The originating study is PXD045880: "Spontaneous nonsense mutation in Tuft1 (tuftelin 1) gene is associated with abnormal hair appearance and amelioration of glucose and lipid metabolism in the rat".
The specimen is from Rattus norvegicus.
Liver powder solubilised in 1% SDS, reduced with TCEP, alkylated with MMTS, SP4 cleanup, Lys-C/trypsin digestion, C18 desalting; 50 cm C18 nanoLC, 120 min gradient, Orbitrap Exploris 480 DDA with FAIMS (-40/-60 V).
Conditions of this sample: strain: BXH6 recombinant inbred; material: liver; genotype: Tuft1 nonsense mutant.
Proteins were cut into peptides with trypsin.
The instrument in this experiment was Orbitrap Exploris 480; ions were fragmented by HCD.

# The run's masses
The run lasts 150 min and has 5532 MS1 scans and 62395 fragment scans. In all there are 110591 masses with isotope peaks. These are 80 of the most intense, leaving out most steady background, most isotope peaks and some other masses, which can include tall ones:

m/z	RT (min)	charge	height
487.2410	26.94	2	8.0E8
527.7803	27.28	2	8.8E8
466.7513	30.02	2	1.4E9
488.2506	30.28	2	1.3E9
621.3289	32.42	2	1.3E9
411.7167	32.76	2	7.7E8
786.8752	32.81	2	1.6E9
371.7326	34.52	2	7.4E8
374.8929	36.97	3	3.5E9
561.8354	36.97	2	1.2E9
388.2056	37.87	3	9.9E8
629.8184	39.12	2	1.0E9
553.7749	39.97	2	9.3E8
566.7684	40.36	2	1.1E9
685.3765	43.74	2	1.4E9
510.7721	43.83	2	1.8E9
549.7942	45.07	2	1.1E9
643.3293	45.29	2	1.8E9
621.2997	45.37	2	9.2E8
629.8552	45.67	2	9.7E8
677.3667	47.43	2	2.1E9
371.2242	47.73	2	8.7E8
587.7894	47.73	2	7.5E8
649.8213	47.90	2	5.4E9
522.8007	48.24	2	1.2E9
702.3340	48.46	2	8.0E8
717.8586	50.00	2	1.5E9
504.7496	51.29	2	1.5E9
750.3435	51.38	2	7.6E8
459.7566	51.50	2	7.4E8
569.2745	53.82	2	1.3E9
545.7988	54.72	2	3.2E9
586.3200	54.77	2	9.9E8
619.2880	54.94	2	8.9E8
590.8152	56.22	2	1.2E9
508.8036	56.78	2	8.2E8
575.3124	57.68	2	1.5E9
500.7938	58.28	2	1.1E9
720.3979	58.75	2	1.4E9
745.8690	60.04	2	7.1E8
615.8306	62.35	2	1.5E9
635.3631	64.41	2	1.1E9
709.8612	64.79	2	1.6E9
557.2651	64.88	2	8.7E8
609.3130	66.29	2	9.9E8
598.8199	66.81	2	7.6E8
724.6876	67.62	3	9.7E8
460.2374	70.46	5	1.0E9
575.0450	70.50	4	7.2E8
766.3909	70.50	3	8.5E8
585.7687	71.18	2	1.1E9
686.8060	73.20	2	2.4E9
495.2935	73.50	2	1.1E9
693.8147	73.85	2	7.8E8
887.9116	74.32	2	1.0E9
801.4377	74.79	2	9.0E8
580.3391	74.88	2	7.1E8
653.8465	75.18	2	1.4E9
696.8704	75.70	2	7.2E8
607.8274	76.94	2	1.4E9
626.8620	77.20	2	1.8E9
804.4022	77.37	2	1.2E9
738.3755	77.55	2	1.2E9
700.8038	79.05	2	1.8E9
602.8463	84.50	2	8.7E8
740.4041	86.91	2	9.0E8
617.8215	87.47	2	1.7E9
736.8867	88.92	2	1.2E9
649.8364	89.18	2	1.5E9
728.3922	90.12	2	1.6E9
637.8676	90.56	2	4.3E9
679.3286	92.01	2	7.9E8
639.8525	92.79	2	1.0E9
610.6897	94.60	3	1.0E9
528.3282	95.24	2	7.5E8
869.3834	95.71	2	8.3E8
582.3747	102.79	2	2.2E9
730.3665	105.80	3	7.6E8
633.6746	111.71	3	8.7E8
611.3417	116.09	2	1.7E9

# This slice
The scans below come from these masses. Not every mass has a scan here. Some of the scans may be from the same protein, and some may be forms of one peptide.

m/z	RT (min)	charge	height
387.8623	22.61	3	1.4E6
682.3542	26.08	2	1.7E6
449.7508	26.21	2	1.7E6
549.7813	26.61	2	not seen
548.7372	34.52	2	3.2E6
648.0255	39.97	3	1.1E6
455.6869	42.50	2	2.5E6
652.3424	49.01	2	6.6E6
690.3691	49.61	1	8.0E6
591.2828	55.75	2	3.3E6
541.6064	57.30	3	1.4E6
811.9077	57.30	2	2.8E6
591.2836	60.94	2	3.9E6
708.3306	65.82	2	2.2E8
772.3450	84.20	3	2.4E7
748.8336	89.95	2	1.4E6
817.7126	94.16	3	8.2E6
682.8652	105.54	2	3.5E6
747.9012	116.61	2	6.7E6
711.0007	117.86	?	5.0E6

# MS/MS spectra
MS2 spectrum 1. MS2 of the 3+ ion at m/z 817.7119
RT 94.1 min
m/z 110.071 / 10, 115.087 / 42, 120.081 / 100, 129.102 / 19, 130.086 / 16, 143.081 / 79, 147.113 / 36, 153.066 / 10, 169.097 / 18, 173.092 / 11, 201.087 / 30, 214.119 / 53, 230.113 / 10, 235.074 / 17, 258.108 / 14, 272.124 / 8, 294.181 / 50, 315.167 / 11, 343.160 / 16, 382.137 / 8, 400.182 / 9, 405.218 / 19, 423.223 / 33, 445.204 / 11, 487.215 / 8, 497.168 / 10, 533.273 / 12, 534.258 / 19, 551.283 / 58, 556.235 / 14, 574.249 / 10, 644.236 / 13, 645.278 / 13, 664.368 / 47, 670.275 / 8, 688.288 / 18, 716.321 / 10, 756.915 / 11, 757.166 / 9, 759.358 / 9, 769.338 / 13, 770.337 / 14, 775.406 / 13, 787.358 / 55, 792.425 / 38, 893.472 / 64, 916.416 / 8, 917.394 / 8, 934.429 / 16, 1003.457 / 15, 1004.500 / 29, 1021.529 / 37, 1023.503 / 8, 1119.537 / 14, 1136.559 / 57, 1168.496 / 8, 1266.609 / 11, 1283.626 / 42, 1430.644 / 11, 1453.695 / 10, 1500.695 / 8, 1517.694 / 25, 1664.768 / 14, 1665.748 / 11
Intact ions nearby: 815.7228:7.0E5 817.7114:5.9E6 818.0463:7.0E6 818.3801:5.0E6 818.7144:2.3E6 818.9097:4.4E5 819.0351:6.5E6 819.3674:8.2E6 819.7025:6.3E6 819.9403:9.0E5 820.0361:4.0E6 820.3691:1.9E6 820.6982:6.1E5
Hits:
1. AAAEGSSNVFSM[Oxidation]FDQTQIQEFK: 99%
Fragment annotation: 147.113 -> y1, 294.181 -> y2, 423.223 -> y3, 551.283 -> y4, 664.368 -> y5, 792.425 -> y6, 893.472 -> y7, 1021.529 -> y8, 1136.559 -> y9, 1283.626 -> y10, 1517.694 -> y12, 1664.768 -> y13, 143.081 -> b2, 214.119 -> b3, 343.160 -> b4, 400.182 -> b5, 487.215 -> b6, 574.249 -> b7, 688.288 -> b8, 787.358 -> b9, 934.429 -> b10, 1168.496 -> b12, 129.102 -> y1-18, 130.086 -> y1-17, 533.273 -> y4-18, 534.258 -> y4-17, 1004.500 -> y8-17, 1119.537 -> y9-17, 1266.609 -> y10-17, 1453.695 -> y12-64, 556.235 -> b7-18, 670.275 -> b8-18, 770.337 -> b9-17, 916.416 -> b10-18, 917.394 -> b10-17, 115.087 -> a2, 315.167 -> a4, 759.358 -> a9, 173.092 -> int(AE-28), 201.087 -> int(AE), 230.113 -> int(QT), 235.074 -> int(SM[Oxidation]), 258.108 -> int(QE), 272.124 -> int(AAE), 497.168 -> int(SM[Oxidation]FD), 120.081 -> immonium F

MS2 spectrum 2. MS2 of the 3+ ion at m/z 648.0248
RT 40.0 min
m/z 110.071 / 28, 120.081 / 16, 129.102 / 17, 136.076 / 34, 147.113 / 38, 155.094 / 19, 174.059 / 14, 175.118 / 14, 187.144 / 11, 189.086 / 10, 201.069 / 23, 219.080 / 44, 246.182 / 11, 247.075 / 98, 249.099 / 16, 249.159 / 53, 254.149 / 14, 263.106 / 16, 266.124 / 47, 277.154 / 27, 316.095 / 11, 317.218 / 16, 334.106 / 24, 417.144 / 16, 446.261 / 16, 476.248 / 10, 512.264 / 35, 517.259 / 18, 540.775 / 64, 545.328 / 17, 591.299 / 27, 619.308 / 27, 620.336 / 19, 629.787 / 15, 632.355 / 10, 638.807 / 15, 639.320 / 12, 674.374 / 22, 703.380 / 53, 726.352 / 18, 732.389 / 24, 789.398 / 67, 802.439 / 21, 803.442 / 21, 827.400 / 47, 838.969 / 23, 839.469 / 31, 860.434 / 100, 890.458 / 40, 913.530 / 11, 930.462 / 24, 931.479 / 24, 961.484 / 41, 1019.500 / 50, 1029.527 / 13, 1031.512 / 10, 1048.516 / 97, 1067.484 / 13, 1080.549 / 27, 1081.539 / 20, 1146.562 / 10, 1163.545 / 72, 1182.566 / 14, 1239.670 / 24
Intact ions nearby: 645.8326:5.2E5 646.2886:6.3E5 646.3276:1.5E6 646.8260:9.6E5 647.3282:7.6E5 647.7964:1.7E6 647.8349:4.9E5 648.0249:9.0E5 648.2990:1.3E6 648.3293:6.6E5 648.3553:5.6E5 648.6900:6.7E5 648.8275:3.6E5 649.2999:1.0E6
Hits:
1. HQPLGVAPLVGNNKPDASK: 90%
Fragment annotation: 147.113 -> y1, 517.259 -> y5, 930.462 -> y9, 1029.527 -> y10, 1239.670 -> y12, 620.336 -> y12^2, 838.969 -> y17^2, 266.124 -> b2, 632.355 -> b6, 703.380 -> b7, 913.530 -> b9, 129.102 -> y1-18, 249.099 -> b2-17, 110.071 -> immonium H, 839.469 -> y17^2+i
Another precursor seems to contribute: MDSTANEVEAVK, 2+, precursor 647.30. Ions: 246.182 -> y2, 247.075 -> b2, 317.218 -> y3, 334.106 -> b3, 446.261 -> y4, 545.328 -> y5, 674.374 -> y6

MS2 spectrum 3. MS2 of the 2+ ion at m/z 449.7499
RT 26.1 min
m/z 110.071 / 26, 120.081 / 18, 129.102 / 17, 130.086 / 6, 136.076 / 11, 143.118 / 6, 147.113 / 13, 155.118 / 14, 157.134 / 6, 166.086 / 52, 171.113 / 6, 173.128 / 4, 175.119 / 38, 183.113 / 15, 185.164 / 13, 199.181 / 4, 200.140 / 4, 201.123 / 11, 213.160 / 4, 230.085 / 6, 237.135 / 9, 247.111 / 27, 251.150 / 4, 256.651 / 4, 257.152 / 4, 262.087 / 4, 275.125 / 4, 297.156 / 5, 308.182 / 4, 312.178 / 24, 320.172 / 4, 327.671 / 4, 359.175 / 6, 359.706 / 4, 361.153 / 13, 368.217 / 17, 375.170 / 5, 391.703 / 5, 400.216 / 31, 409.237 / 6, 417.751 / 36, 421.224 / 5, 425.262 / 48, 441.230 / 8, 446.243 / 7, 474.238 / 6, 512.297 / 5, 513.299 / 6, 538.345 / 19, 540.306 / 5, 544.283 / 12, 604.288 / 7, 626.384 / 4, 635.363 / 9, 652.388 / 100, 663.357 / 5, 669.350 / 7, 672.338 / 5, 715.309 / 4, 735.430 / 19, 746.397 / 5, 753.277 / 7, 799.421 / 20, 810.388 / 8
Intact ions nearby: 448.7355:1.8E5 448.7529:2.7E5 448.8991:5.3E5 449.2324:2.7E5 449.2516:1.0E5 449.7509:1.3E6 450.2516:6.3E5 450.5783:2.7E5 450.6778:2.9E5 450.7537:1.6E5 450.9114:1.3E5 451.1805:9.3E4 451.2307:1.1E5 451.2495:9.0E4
Hits:
1. VM[Oxidation]NILHR: 99%
Fragment annotation: 175.119 -> y1, 312.178 -> y2, 425.262 -> y3, 538.345 -> y4, 652.388 -> y5, 799.421 -> y6, 400.216 -> y6^2, 247.111 -> b2, 361.153 -> b3, 474.238 -> b4, 635.363 -> y5-17, 735.430 -> y6-64, 368.217 -> y6-64^2, 391.703 -> y6-17^2, 183.113 -> b2-64, 297.156 -> b3-64, 446.243 -> a4, 417.751 -> prec-64^2, 251.150 -> int(LH), 262.087 -> int(M[Oxidation]N), 375.170 -> int(M[Oxidation]NI), 110.071 -> immonium H

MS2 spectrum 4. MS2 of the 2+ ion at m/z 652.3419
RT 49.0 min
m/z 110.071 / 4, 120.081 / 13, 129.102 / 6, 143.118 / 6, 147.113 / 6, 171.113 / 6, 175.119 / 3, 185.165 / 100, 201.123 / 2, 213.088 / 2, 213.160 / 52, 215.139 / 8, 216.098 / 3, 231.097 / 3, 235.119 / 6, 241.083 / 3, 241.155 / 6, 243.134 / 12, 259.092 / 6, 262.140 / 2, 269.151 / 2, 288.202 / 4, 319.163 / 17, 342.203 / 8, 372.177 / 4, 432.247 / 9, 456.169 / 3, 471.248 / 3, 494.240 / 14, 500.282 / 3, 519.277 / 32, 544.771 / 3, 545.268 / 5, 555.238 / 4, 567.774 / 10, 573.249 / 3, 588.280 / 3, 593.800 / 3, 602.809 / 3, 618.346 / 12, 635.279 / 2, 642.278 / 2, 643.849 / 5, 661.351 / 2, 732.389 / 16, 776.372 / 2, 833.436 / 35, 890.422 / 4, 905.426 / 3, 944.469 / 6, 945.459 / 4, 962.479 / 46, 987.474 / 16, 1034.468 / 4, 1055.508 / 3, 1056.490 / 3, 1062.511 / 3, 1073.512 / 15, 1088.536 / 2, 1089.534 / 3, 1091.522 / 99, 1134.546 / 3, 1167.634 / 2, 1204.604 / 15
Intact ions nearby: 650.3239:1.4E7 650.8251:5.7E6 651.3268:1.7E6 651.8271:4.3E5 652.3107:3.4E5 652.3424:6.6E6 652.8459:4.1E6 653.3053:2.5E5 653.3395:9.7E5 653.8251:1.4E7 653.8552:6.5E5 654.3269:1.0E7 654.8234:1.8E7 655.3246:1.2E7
Hits:
1. VLEETNVSLGDK: 99%
Fragment annotation: 147.113 -> y1, 262.140 -> y2, 319.163 -> y3, 432.247 -> y4, 519.277 -> y5, 618.346 -> y6, 732.389 -> y7, 833.436 -> y8, 962.479 -> y9, 1091.522 -> y10, 1204.604 -> y11, 602.809 -> y11^2, 213.160 -> b2, 342.203 -> b3, 471.248 -> b4, 129.102 -> y1-18, 944.469 -> y9-18, 945.459 -> y9-17, 1073.512 -> y10-18, 593.800 -> y11-18^2, 185.165 -> a2, 143.118 -> int(LG-28), 171.113 -> int(LG), 201.123 -> int(SL), 213.088 -> int(ET-18), 215.139 -> int(LE-28), 216.098 -> int(TN), 231.097 -> int(ET), 241.083 -> int(EE-18), 243.134 -> int(LE), 259.092 -> int(EE), 372.177 -> int(LEE)

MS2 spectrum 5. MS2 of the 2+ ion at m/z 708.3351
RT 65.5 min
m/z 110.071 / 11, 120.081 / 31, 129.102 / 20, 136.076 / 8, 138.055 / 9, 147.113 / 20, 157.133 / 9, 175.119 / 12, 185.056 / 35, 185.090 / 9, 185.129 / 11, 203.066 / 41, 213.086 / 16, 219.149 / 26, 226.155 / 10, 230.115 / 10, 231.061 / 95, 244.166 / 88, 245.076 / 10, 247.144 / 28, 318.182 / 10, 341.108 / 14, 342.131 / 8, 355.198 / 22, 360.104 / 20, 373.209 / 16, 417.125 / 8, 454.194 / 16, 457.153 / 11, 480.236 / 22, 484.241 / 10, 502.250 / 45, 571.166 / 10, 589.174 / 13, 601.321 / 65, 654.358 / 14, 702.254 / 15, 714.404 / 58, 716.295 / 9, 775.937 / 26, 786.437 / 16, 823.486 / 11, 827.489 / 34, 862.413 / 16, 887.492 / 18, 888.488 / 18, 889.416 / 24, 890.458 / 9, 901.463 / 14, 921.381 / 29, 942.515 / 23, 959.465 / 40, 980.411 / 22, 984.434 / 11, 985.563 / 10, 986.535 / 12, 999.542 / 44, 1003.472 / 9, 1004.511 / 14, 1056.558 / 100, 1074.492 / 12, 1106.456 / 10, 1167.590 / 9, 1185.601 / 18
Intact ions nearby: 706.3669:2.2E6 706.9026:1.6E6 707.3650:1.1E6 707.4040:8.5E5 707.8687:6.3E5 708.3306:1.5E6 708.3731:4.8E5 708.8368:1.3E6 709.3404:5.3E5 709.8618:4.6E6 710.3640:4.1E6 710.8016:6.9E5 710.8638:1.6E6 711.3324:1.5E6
Hits:
1. DDEGGDLLVEEPK: 99%
Fragment annotation: 147.113 -> y1, 244.166 -> y2, 373.209 -> y3, 502.250 -> y4, 601.321 -> y5, 714.404 -> y6, 827.489 -> y7, 942.515 -> y8, 999.542 -> y9, 1056.558 -> y10, 1185.601 -> y11, 231.061 -> b2, 360.104 -> b3, 417.125 -> b4, 589.174 -> b6, 702.254 -> b7, 129.102 -> y1-18, 226.155 -> y2-18, 355.198 -> y3-18, 484.241 -> y4-18, 1167.590 -> y11-18, 571.166 -> b6-18, 203.066 -> a2, 245.076 -> int(DE)

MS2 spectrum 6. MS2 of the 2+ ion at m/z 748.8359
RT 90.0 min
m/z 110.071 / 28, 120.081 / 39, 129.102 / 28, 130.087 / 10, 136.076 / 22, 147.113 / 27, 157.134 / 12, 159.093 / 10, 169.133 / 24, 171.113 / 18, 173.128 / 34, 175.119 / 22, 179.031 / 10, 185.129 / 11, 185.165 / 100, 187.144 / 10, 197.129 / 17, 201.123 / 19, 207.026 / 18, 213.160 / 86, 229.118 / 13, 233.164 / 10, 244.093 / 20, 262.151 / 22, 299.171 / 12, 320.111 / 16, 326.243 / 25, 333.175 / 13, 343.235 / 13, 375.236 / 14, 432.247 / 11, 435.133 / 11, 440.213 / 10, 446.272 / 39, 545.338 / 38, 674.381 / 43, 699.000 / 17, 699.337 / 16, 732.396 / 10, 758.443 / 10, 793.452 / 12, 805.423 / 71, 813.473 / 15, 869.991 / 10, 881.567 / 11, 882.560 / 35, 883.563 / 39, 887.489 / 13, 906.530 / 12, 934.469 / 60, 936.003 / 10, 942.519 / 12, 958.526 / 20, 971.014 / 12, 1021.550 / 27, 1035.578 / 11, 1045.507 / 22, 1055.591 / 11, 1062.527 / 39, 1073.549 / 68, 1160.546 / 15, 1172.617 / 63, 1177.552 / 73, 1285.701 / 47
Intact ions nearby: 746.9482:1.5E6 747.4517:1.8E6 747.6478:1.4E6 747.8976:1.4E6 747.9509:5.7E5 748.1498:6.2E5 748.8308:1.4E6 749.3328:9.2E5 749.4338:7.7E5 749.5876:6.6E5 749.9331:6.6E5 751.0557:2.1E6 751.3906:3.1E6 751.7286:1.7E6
Hits:
1. GC[Methylthio]IDQEMEVALSR: 99%
Fragment annotation: 175.119 -> y1, 262.151 -> y2, 375.236 -> y3, 446.272 -> y4, 545.338 -> y5, 674.381 -> y6, 805.423 -> y7, 934.469 -> y8, 1062.527 -> y9, 1177.552 -> y10, 207.026 -> b2, 320.111 -> b3, 435.133 -> b4, 1045.507 -> y9-17, 179.031 -> a2

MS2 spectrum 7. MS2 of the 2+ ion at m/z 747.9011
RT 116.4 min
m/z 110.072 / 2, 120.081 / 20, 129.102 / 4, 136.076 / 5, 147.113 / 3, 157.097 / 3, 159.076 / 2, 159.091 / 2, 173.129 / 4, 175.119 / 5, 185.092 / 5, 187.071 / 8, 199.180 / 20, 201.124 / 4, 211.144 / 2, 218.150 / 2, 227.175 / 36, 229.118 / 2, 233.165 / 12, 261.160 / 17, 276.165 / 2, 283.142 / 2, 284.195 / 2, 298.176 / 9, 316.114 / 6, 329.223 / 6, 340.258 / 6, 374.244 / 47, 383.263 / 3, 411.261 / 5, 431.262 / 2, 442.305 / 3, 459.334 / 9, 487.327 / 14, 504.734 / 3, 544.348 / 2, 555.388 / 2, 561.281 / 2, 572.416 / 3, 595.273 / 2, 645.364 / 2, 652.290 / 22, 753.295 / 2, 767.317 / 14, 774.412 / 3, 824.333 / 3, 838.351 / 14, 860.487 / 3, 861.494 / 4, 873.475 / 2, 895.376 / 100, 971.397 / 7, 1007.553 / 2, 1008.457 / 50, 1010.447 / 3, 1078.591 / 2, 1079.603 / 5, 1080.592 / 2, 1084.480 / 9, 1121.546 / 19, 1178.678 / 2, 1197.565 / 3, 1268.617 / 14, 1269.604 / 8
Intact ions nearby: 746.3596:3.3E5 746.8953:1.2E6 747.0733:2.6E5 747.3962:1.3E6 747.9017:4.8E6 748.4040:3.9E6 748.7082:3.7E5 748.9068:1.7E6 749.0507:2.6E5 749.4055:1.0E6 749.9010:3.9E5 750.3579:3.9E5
Hits:
1. LLFLLGADGGC[Methylthio]ITR: 90%
Fragment annotation: 175.119 -> y1, 276.165 -> y2, 595.273 -> y5, 652.290 -> y6, 767.317 -> y7, 838.351 -> y8, 895.376 -> y9, 1008.457 -> y10, 504.734 -> y10^2, 1121.546 -> y11, 561.281 -> y11^2, 1268.617 -> y12, 227.175 -> b2, 374.244 -> b3, 487.327 -> b4, 199.180 -> a2, 459.334 -> a4, 233.165 -> int(LF-28), 261.160 -> int(LF), 284.195 -> int(LLG), 431.262 -> int(FLLG), 120.081 -> immonium F
Another precursor seems to contribute: GEEVAFWTELLAK, 2+, precursor 746.90. Ions: 147.113 -> y1, 187.071 -> b2, 218.150 -> y2, 316.114 -> b3, 860.487 -> y7, 1007.553 -> y8, 1078.591 -> y9

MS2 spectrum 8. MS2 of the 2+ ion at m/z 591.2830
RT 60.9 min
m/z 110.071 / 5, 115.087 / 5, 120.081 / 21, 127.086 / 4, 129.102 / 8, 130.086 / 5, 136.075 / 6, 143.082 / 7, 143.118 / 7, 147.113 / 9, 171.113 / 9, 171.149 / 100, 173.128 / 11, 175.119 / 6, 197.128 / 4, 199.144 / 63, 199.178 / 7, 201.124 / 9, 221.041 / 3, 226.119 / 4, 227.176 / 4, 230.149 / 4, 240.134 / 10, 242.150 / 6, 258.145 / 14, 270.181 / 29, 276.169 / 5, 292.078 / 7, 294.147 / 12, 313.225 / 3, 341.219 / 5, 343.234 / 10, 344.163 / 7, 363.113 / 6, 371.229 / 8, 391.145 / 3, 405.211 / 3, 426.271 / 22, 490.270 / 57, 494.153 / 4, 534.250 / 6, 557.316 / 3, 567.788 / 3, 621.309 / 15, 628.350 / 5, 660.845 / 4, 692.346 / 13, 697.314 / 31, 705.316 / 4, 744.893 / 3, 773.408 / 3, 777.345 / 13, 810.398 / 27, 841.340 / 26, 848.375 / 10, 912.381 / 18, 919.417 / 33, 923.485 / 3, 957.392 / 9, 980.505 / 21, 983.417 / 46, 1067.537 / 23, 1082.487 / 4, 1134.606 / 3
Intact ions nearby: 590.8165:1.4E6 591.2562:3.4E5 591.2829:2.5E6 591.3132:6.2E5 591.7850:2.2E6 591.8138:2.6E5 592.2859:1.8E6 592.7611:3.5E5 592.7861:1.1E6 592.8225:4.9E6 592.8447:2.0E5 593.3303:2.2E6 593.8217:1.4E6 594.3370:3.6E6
Hits:
1. VVAAC[Methylthio]AMPVM[Oxidation]K: 99%
Fragment annotation: 147.113 -> y1, 294.147 -> y2, 490.270 -> y4, 621.309 -> y5, 692.346 -> y6, 841.340 -> y7, 912.381 -> y8, 983.417 -> y9, 1082.487 -> y10, 199.144 -> b2, 270.181 -> b3, 341.219 -> b4, 129.102 -> y1-18, 130.086 -> y1-17, 230.149 -> y2-64, 426.271 -> y4-64, 557.316 -> y5-64, 628.350 -> y6-64, 777.345 -> y7-64, 919.417 -> y9-64, 171.149 -> a2, 313.225 -> a4, 115.087 -> int(AA-28), 143.082 -> int(AA), 143.118 -> int(VA-28), 171.113 -> int(VA), 197.128 -> int(PV), 221.041 -> int(AC[Methylthio]), 242.150 -> int(VAA), 292.078 -> int(AAC[Methylthio]), 344.163 -> int(PVM[Oxidation]), 363.113 -> int(AAC[Methylthio]A), 391.145 -> int(VAAC[Methylthio])

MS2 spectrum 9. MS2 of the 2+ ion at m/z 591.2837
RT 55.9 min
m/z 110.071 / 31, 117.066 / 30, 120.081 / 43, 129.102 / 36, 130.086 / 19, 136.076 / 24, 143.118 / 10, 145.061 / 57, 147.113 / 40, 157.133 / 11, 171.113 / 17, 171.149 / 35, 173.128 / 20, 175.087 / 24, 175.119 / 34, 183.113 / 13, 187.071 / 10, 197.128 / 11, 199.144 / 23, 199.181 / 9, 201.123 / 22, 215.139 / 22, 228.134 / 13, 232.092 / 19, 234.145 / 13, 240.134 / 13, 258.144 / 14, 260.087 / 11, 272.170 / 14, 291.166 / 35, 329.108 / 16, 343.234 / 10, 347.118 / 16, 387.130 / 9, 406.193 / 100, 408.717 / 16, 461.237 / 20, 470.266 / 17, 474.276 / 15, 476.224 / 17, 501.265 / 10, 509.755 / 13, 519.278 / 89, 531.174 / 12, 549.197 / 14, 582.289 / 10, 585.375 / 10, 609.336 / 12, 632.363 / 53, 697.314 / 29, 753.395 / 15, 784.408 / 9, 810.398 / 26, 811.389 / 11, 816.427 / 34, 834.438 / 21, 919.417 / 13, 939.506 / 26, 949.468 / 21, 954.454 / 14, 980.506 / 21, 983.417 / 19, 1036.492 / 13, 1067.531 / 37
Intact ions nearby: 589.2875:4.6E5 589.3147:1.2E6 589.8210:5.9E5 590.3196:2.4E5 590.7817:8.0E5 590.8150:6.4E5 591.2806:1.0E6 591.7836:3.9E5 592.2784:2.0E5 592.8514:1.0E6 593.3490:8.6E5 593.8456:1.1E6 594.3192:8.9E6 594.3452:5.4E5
The same precursor as scan 8, but 5 min earlier. A modification may sit on another residue here, which would move the fragments between the two sites. The peaks in common include scan 8's b2, y1 and y9.
Hits:
1. VVAAC[Methylthio]AM[Oxidation]PVMK: 90%
Fragment annotation: 147.113 -> y1, 474.276 -> y4, 983.417 -> y9, 199.144 -> b2, 129.102 -> y1-18, 130.086 -> y1-17, 919.417 -> y9-64, 171.149 -> a2

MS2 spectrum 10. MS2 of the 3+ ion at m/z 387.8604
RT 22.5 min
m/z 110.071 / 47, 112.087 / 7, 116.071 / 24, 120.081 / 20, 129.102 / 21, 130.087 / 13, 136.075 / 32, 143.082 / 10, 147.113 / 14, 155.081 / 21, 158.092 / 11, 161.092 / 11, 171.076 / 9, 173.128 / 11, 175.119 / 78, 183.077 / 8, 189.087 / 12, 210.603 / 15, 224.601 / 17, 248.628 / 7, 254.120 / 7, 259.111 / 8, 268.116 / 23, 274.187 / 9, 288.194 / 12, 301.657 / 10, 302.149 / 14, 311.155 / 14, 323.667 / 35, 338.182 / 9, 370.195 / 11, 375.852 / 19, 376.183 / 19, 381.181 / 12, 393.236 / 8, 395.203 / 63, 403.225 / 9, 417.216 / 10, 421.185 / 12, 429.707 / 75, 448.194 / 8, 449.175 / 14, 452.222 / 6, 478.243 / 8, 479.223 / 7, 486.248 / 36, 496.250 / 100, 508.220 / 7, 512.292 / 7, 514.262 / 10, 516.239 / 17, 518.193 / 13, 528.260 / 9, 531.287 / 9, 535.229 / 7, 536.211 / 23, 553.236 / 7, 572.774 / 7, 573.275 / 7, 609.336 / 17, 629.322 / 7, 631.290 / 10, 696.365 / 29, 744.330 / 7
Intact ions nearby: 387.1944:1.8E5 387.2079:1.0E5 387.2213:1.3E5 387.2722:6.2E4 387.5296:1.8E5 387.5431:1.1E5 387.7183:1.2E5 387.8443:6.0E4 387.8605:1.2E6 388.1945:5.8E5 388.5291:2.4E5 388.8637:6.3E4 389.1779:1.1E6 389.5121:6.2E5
Hits:
1. QAEHSITGYR: 99%
Fragment annotation: 175.119 -> y1, 338.182 -> y2, 395.203 -> y3, 496.250 -> y4, 248.628 -> y4^2, 609.336 -> y5, 696.365 -> y6, 417.216 -> y7^2, 553.236 -> b5, 158.092 -> y1-17, 478.243 -> y4-18, 479.223 -> y4-17, 183.077 -> b2-17, 448.194 -> b4-18, 449.175 -> b4-17, 224.601 -> b4-18^2, 535.229 -> b5-18, 536.211 -> b5-17, 268.116 -> b5-18^2, 110.071 -> immonium H, 112.087 -> immonium R-17, 136.075 -> immonium Y

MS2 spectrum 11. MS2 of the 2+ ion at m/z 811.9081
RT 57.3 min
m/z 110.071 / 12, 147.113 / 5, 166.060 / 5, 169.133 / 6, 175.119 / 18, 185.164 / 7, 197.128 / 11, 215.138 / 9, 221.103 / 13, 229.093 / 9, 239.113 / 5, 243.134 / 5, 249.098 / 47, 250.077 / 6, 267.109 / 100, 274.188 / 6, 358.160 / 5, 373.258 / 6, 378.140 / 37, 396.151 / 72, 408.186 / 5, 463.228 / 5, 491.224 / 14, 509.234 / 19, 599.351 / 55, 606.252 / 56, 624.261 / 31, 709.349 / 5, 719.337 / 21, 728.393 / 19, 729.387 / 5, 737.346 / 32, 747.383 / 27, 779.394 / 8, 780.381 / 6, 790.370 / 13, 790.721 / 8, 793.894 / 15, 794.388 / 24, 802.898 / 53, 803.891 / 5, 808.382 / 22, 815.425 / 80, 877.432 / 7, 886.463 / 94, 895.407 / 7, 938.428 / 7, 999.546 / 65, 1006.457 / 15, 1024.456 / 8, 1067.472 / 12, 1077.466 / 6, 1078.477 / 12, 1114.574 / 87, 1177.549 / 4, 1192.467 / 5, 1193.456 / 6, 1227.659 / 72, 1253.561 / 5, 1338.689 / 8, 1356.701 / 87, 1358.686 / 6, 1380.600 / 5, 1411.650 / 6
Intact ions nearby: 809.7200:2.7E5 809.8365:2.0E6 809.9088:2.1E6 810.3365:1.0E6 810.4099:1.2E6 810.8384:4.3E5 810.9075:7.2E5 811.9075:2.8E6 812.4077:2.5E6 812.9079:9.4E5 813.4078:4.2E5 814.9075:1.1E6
Hits:
1. EHELDLASEPEVVR: 99%
Fragment annotation: 175.119 -> y1, 274.188 -> y2, 373.258 -> y3, 599.351 -> y5, 728.393 -> y6, 815.425 -> y7, 886.463 -> y8, 999.546 -> y9, 1114.574 -> y10, 1227.659 -> y11, 1356.701 -> y12, 747.383 -> y13^2, 267.109 -> b2, 396.151 -> b3, 509.234 -> b4, 624.261 -> b5, 737.346 -> b6, 808.382 -> b7, 895.407 -> b8, 1024.456 -> b9, 1338.689 -> y12-18, 249.098 -> b2-18, 378.140 -> b3-18, 491.224 -> b4-18, 606.252 -> b5-18, 719.337 -> b6-18, 790.370 -> b7-18, 239.113 -> a2, 709.349 -> a6, 802.898 -> prec-18^2, 215.138 -> int(EL-28), 243.134 -> int(EL), 358.160 -> int(ELD), 110.071 -> immonium H

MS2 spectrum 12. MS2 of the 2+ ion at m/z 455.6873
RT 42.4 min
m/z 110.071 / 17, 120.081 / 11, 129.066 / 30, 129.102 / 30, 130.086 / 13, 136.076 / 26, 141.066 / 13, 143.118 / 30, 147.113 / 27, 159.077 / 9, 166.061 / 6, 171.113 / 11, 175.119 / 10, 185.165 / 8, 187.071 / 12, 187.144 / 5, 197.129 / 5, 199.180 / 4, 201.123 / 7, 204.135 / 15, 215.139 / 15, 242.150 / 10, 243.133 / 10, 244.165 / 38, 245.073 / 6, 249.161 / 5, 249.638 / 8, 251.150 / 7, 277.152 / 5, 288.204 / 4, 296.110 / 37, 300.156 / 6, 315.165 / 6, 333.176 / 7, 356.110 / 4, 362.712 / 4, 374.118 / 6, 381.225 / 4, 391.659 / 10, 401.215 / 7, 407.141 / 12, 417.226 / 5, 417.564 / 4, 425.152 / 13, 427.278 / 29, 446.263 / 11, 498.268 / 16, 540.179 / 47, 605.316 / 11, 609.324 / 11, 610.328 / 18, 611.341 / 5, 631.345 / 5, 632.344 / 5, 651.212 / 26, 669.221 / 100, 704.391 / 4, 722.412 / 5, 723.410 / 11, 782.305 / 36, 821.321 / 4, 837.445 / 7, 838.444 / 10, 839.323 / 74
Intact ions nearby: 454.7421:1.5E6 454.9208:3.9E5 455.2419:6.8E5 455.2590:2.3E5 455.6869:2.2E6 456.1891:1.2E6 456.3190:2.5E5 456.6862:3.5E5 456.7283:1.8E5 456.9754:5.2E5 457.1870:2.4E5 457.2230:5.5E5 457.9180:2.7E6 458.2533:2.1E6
Hits:
1. AGLEDEC[Methylthio]K: 99%
Fragment annotation: 147.113 -> y1, 296.110 -> y2, 425.152 -> y3, 540.179 -> y4, 669.221 -> y5, 782.305 -> y6, 391.659 -> y6^2, 839.323 -> y7, 129.066 -> b2, 242.150 -> b3, 129.102 -> y1-18, 130.086 -> y1-17, 407.141 -> y3-18, 651.212 -> y5-18, 821.321 -> y7-18, 143.118 -> int(GL-28), 171.113 -> int(GL), 215.139 -> int(LE-28), 243.133 -> int(LE), 300.156 -> int(GLE), 356.110 -> int(EDE-18), 374.118 -> int(EDE)

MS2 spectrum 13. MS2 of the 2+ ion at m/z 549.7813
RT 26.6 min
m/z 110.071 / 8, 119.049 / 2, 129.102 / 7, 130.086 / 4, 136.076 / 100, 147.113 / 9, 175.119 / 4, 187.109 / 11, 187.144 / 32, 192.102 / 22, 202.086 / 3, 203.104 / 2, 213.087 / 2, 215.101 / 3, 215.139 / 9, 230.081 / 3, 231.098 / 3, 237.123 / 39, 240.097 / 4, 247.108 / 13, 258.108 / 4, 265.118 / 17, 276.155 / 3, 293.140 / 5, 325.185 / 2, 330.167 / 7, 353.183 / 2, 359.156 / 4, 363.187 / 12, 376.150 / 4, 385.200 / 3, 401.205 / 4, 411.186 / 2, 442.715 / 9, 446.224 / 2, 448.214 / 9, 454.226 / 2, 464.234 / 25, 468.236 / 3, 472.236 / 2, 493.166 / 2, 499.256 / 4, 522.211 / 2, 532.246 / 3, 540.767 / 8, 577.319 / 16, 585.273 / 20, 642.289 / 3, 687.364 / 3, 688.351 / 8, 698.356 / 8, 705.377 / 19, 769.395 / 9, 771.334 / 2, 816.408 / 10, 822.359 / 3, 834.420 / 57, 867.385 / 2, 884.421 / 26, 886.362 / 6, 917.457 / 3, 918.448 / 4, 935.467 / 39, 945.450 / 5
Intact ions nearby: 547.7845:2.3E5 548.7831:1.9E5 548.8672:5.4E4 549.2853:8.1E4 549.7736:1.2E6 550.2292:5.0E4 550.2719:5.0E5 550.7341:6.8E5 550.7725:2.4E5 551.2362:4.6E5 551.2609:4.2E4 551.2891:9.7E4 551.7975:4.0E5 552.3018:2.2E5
Hits:
1. TLDALHSGER: 99%
Fragment annotation: 175.119 -> y1, 448.214 -> y4, 585.273 -> y5, 293.140 -> y5^2, 698.356 -> y6, 769.395 -> y7, 385.200 -> y7^2, 884.421 -> y8, 442.715 -> y8^2, 499.256 -> y9^2, 215.139 -> b2, 330.167 -> b3, 401.205 -> b4, 187.144 -> a2, 110.071 -> immonium H
Another precursor seems to contribute: YTEQITSEK, 2+, precursor 549.77. Ions: 147.113 -> y1, 265.118 -> b2, 276.155 -> y2, 363.187 -> y3, 464.234 -> y4, 577.319 -> y5, 705.377 -> y6, 834.420 -> y7, 935.467 -> y8

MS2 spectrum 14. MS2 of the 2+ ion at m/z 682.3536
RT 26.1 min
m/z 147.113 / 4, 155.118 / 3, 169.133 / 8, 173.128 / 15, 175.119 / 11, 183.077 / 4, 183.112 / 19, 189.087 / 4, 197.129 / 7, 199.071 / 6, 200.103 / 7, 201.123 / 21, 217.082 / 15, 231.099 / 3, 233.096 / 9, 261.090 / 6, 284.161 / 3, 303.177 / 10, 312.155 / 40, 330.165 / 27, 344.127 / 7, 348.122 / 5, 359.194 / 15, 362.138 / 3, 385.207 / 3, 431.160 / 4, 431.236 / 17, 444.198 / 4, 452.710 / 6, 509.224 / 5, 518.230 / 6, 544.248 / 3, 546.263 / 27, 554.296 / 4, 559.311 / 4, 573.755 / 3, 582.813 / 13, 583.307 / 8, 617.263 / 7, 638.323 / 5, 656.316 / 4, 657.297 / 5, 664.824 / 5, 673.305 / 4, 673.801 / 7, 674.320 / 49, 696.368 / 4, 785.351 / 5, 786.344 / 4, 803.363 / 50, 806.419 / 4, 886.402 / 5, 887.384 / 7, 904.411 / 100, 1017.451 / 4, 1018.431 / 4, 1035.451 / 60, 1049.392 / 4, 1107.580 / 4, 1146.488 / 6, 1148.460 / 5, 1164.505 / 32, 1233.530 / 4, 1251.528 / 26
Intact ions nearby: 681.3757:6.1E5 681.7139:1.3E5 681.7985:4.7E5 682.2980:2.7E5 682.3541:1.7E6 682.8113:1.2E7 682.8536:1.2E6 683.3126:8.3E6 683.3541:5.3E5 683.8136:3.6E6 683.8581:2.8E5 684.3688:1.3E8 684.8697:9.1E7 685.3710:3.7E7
Hits:
1. AQGPSQVHSLPDK: 90%
Fragment annotation: 147.113 -> y1, 359.194 -> y3, 559.311 -> y5, 696.368 -> y6, 1107.580 -> y10, 554.296 -> y10^2, 200.103 -> b2, 638.323 -> y12-17^2, 183.077 -> b2-17

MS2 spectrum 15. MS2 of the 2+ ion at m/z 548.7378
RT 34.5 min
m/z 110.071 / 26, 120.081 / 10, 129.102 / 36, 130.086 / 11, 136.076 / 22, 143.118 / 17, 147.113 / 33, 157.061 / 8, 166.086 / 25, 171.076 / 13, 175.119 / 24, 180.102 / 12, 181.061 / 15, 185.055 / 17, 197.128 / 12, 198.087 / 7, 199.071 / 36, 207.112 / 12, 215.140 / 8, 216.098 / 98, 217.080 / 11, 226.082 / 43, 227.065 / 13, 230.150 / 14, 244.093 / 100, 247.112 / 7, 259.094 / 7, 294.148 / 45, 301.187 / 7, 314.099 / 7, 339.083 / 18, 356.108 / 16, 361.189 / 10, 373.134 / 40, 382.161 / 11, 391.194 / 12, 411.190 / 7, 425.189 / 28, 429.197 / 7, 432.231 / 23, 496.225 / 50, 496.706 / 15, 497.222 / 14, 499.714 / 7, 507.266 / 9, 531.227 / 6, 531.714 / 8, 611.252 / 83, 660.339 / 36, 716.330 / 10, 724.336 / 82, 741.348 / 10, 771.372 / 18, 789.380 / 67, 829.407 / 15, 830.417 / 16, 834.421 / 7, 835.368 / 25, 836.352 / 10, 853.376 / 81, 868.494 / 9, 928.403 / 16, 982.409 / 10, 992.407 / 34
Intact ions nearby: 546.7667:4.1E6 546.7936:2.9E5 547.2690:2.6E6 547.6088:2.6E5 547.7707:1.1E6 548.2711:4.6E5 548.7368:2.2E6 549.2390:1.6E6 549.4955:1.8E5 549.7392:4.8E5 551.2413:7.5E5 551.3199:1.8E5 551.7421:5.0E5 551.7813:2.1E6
Hits:
1. NEELDAMM[Oxidation]K: 95%
Fragment annotation: 147.113 -> y1, 294.148 -> y2, 425.189 -> y3, 496.225 -> y4, 611.252 -> y5, 724.336 -> y6, 853.376 -> y7, 244.093 -> b2, 373.134 -> b3, 129.102 -> y1-18, 130.086 -> y1-17, 230.150 -> y2-64, 361.189 -> y3-64, 660.339 -> y6-64, 789.380 -> y7-64, 835.368 -> y7-18, 836.352 -> y7-17, 226.082 -> b2-18, 227.065 -> b2-17, 356.108 -> b3-17, 216.098 -> a2, 259.094 -> int(EE), 429.197 -> int(ELDA)

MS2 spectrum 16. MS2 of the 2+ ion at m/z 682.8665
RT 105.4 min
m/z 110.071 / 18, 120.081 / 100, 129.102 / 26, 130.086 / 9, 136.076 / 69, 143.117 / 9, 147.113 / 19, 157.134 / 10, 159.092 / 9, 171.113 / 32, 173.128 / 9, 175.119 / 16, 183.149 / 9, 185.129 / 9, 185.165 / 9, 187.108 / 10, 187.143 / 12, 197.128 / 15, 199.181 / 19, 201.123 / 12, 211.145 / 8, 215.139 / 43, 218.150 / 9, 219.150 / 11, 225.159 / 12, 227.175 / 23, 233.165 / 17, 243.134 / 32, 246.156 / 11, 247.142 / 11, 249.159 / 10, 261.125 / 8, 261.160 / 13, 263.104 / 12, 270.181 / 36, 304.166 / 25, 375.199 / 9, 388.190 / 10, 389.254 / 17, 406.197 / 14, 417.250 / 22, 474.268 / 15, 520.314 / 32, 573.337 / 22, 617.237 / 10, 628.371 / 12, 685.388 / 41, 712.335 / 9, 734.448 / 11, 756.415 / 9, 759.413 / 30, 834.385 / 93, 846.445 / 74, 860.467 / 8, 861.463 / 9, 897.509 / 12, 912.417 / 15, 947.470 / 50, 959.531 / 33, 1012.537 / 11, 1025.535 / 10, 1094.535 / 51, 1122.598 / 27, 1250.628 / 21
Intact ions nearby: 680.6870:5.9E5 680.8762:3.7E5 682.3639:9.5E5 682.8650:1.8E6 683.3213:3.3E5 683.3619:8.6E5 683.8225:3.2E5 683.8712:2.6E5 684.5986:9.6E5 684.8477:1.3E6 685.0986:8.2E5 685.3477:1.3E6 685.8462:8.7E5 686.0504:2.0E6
Hits:
1. ELYLSWVVEAR: 99%
Fragment annotation: 175.119 -> y1, 246.156 -> y2, 375.199 -> y3, 474.268 -> y4, 573.337 -> y5, 759.413 -> y6, 846.445 -> y7, 959.531 -> y8, 1122.598 -> y9, 243.134 -> b2, 406.197 -> b3, 388.190 -> b3-18, 215.139 -> a2, 136.076 -> immonium Y, 159.092 -> immonium W

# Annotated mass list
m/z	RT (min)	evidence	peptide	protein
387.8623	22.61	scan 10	QAEHSITGYR	Eppk1
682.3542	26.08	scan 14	AQGPSQVHSLPDK	Mia3
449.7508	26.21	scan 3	VM[Oxidation]NILHR	Ndufs1
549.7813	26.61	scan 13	TLDALHSGER	Eppk1
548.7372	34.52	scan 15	NEELDAMM[Oxidation]K	Myl11
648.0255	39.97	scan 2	HQPLGVAPLVGNNKPDASK	Mia3
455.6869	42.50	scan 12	AGLEDEC[Methylthio]K	Mia3
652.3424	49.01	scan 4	VLEETNVSLGDK	Mia3
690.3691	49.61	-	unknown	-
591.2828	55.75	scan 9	VVAAC[Methylthio]AM[Oxidation]PVMK	Ndufs1
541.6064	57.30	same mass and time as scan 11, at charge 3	EHELDLASEPEVVR	Mia3
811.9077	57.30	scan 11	EHELDLASEPEVVR	Mia3
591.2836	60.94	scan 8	VVAAC[Methylthio]AMPVM[Oxidation]K	Ndufs1
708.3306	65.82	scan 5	DDEGGDLLVEEPK	Mia3
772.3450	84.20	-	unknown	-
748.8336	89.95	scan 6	GC[Methylthio]IDQEMEVALSR	Eppk1
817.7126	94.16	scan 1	AAAEGSSNVFSM[Oxidation]FDQTQIQEFK	Myl11
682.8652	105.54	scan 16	ELYLSWVVEAR	Por
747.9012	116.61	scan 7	LLFLLGADGGC[Methylthio]ITR	Ndufs1
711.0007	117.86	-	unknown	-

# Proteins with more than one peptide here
- Scans 1 and 15: 2 peptides of Myosin regulatory light chain 11 (Myl11, P04466). These scans cover residues 10-31 and 64-72 of its 169 residues.
- Scans 2, 4, 5, 11, 12 and 14: 6 peptides of MIA SH3 domain ER export factor 3 (Mia3, A0ABK0LMS4). These scans cover residues 173-186, 428-440, 561-579, 808-820, 1337-1348 and 1573-1580 of its 1968 residues.
- Scans 3, 7, 8 and 9: 3 peptides of NADH-ubiquinone oxidoreductase 75 kDa subunit, mitochondrial (Ndufs1, Q66HF1). These scans cover residues 88-98, 512-518 and 544-557 of its 727 residues.
- Scans 6, 10 and 13: 3 peptides of Epiplakin 1 (Eppk1, A0A8I6AHY5). These scans cover residues 1011-1020, 1075-1087 and 1877-1886 of its 4488 residues.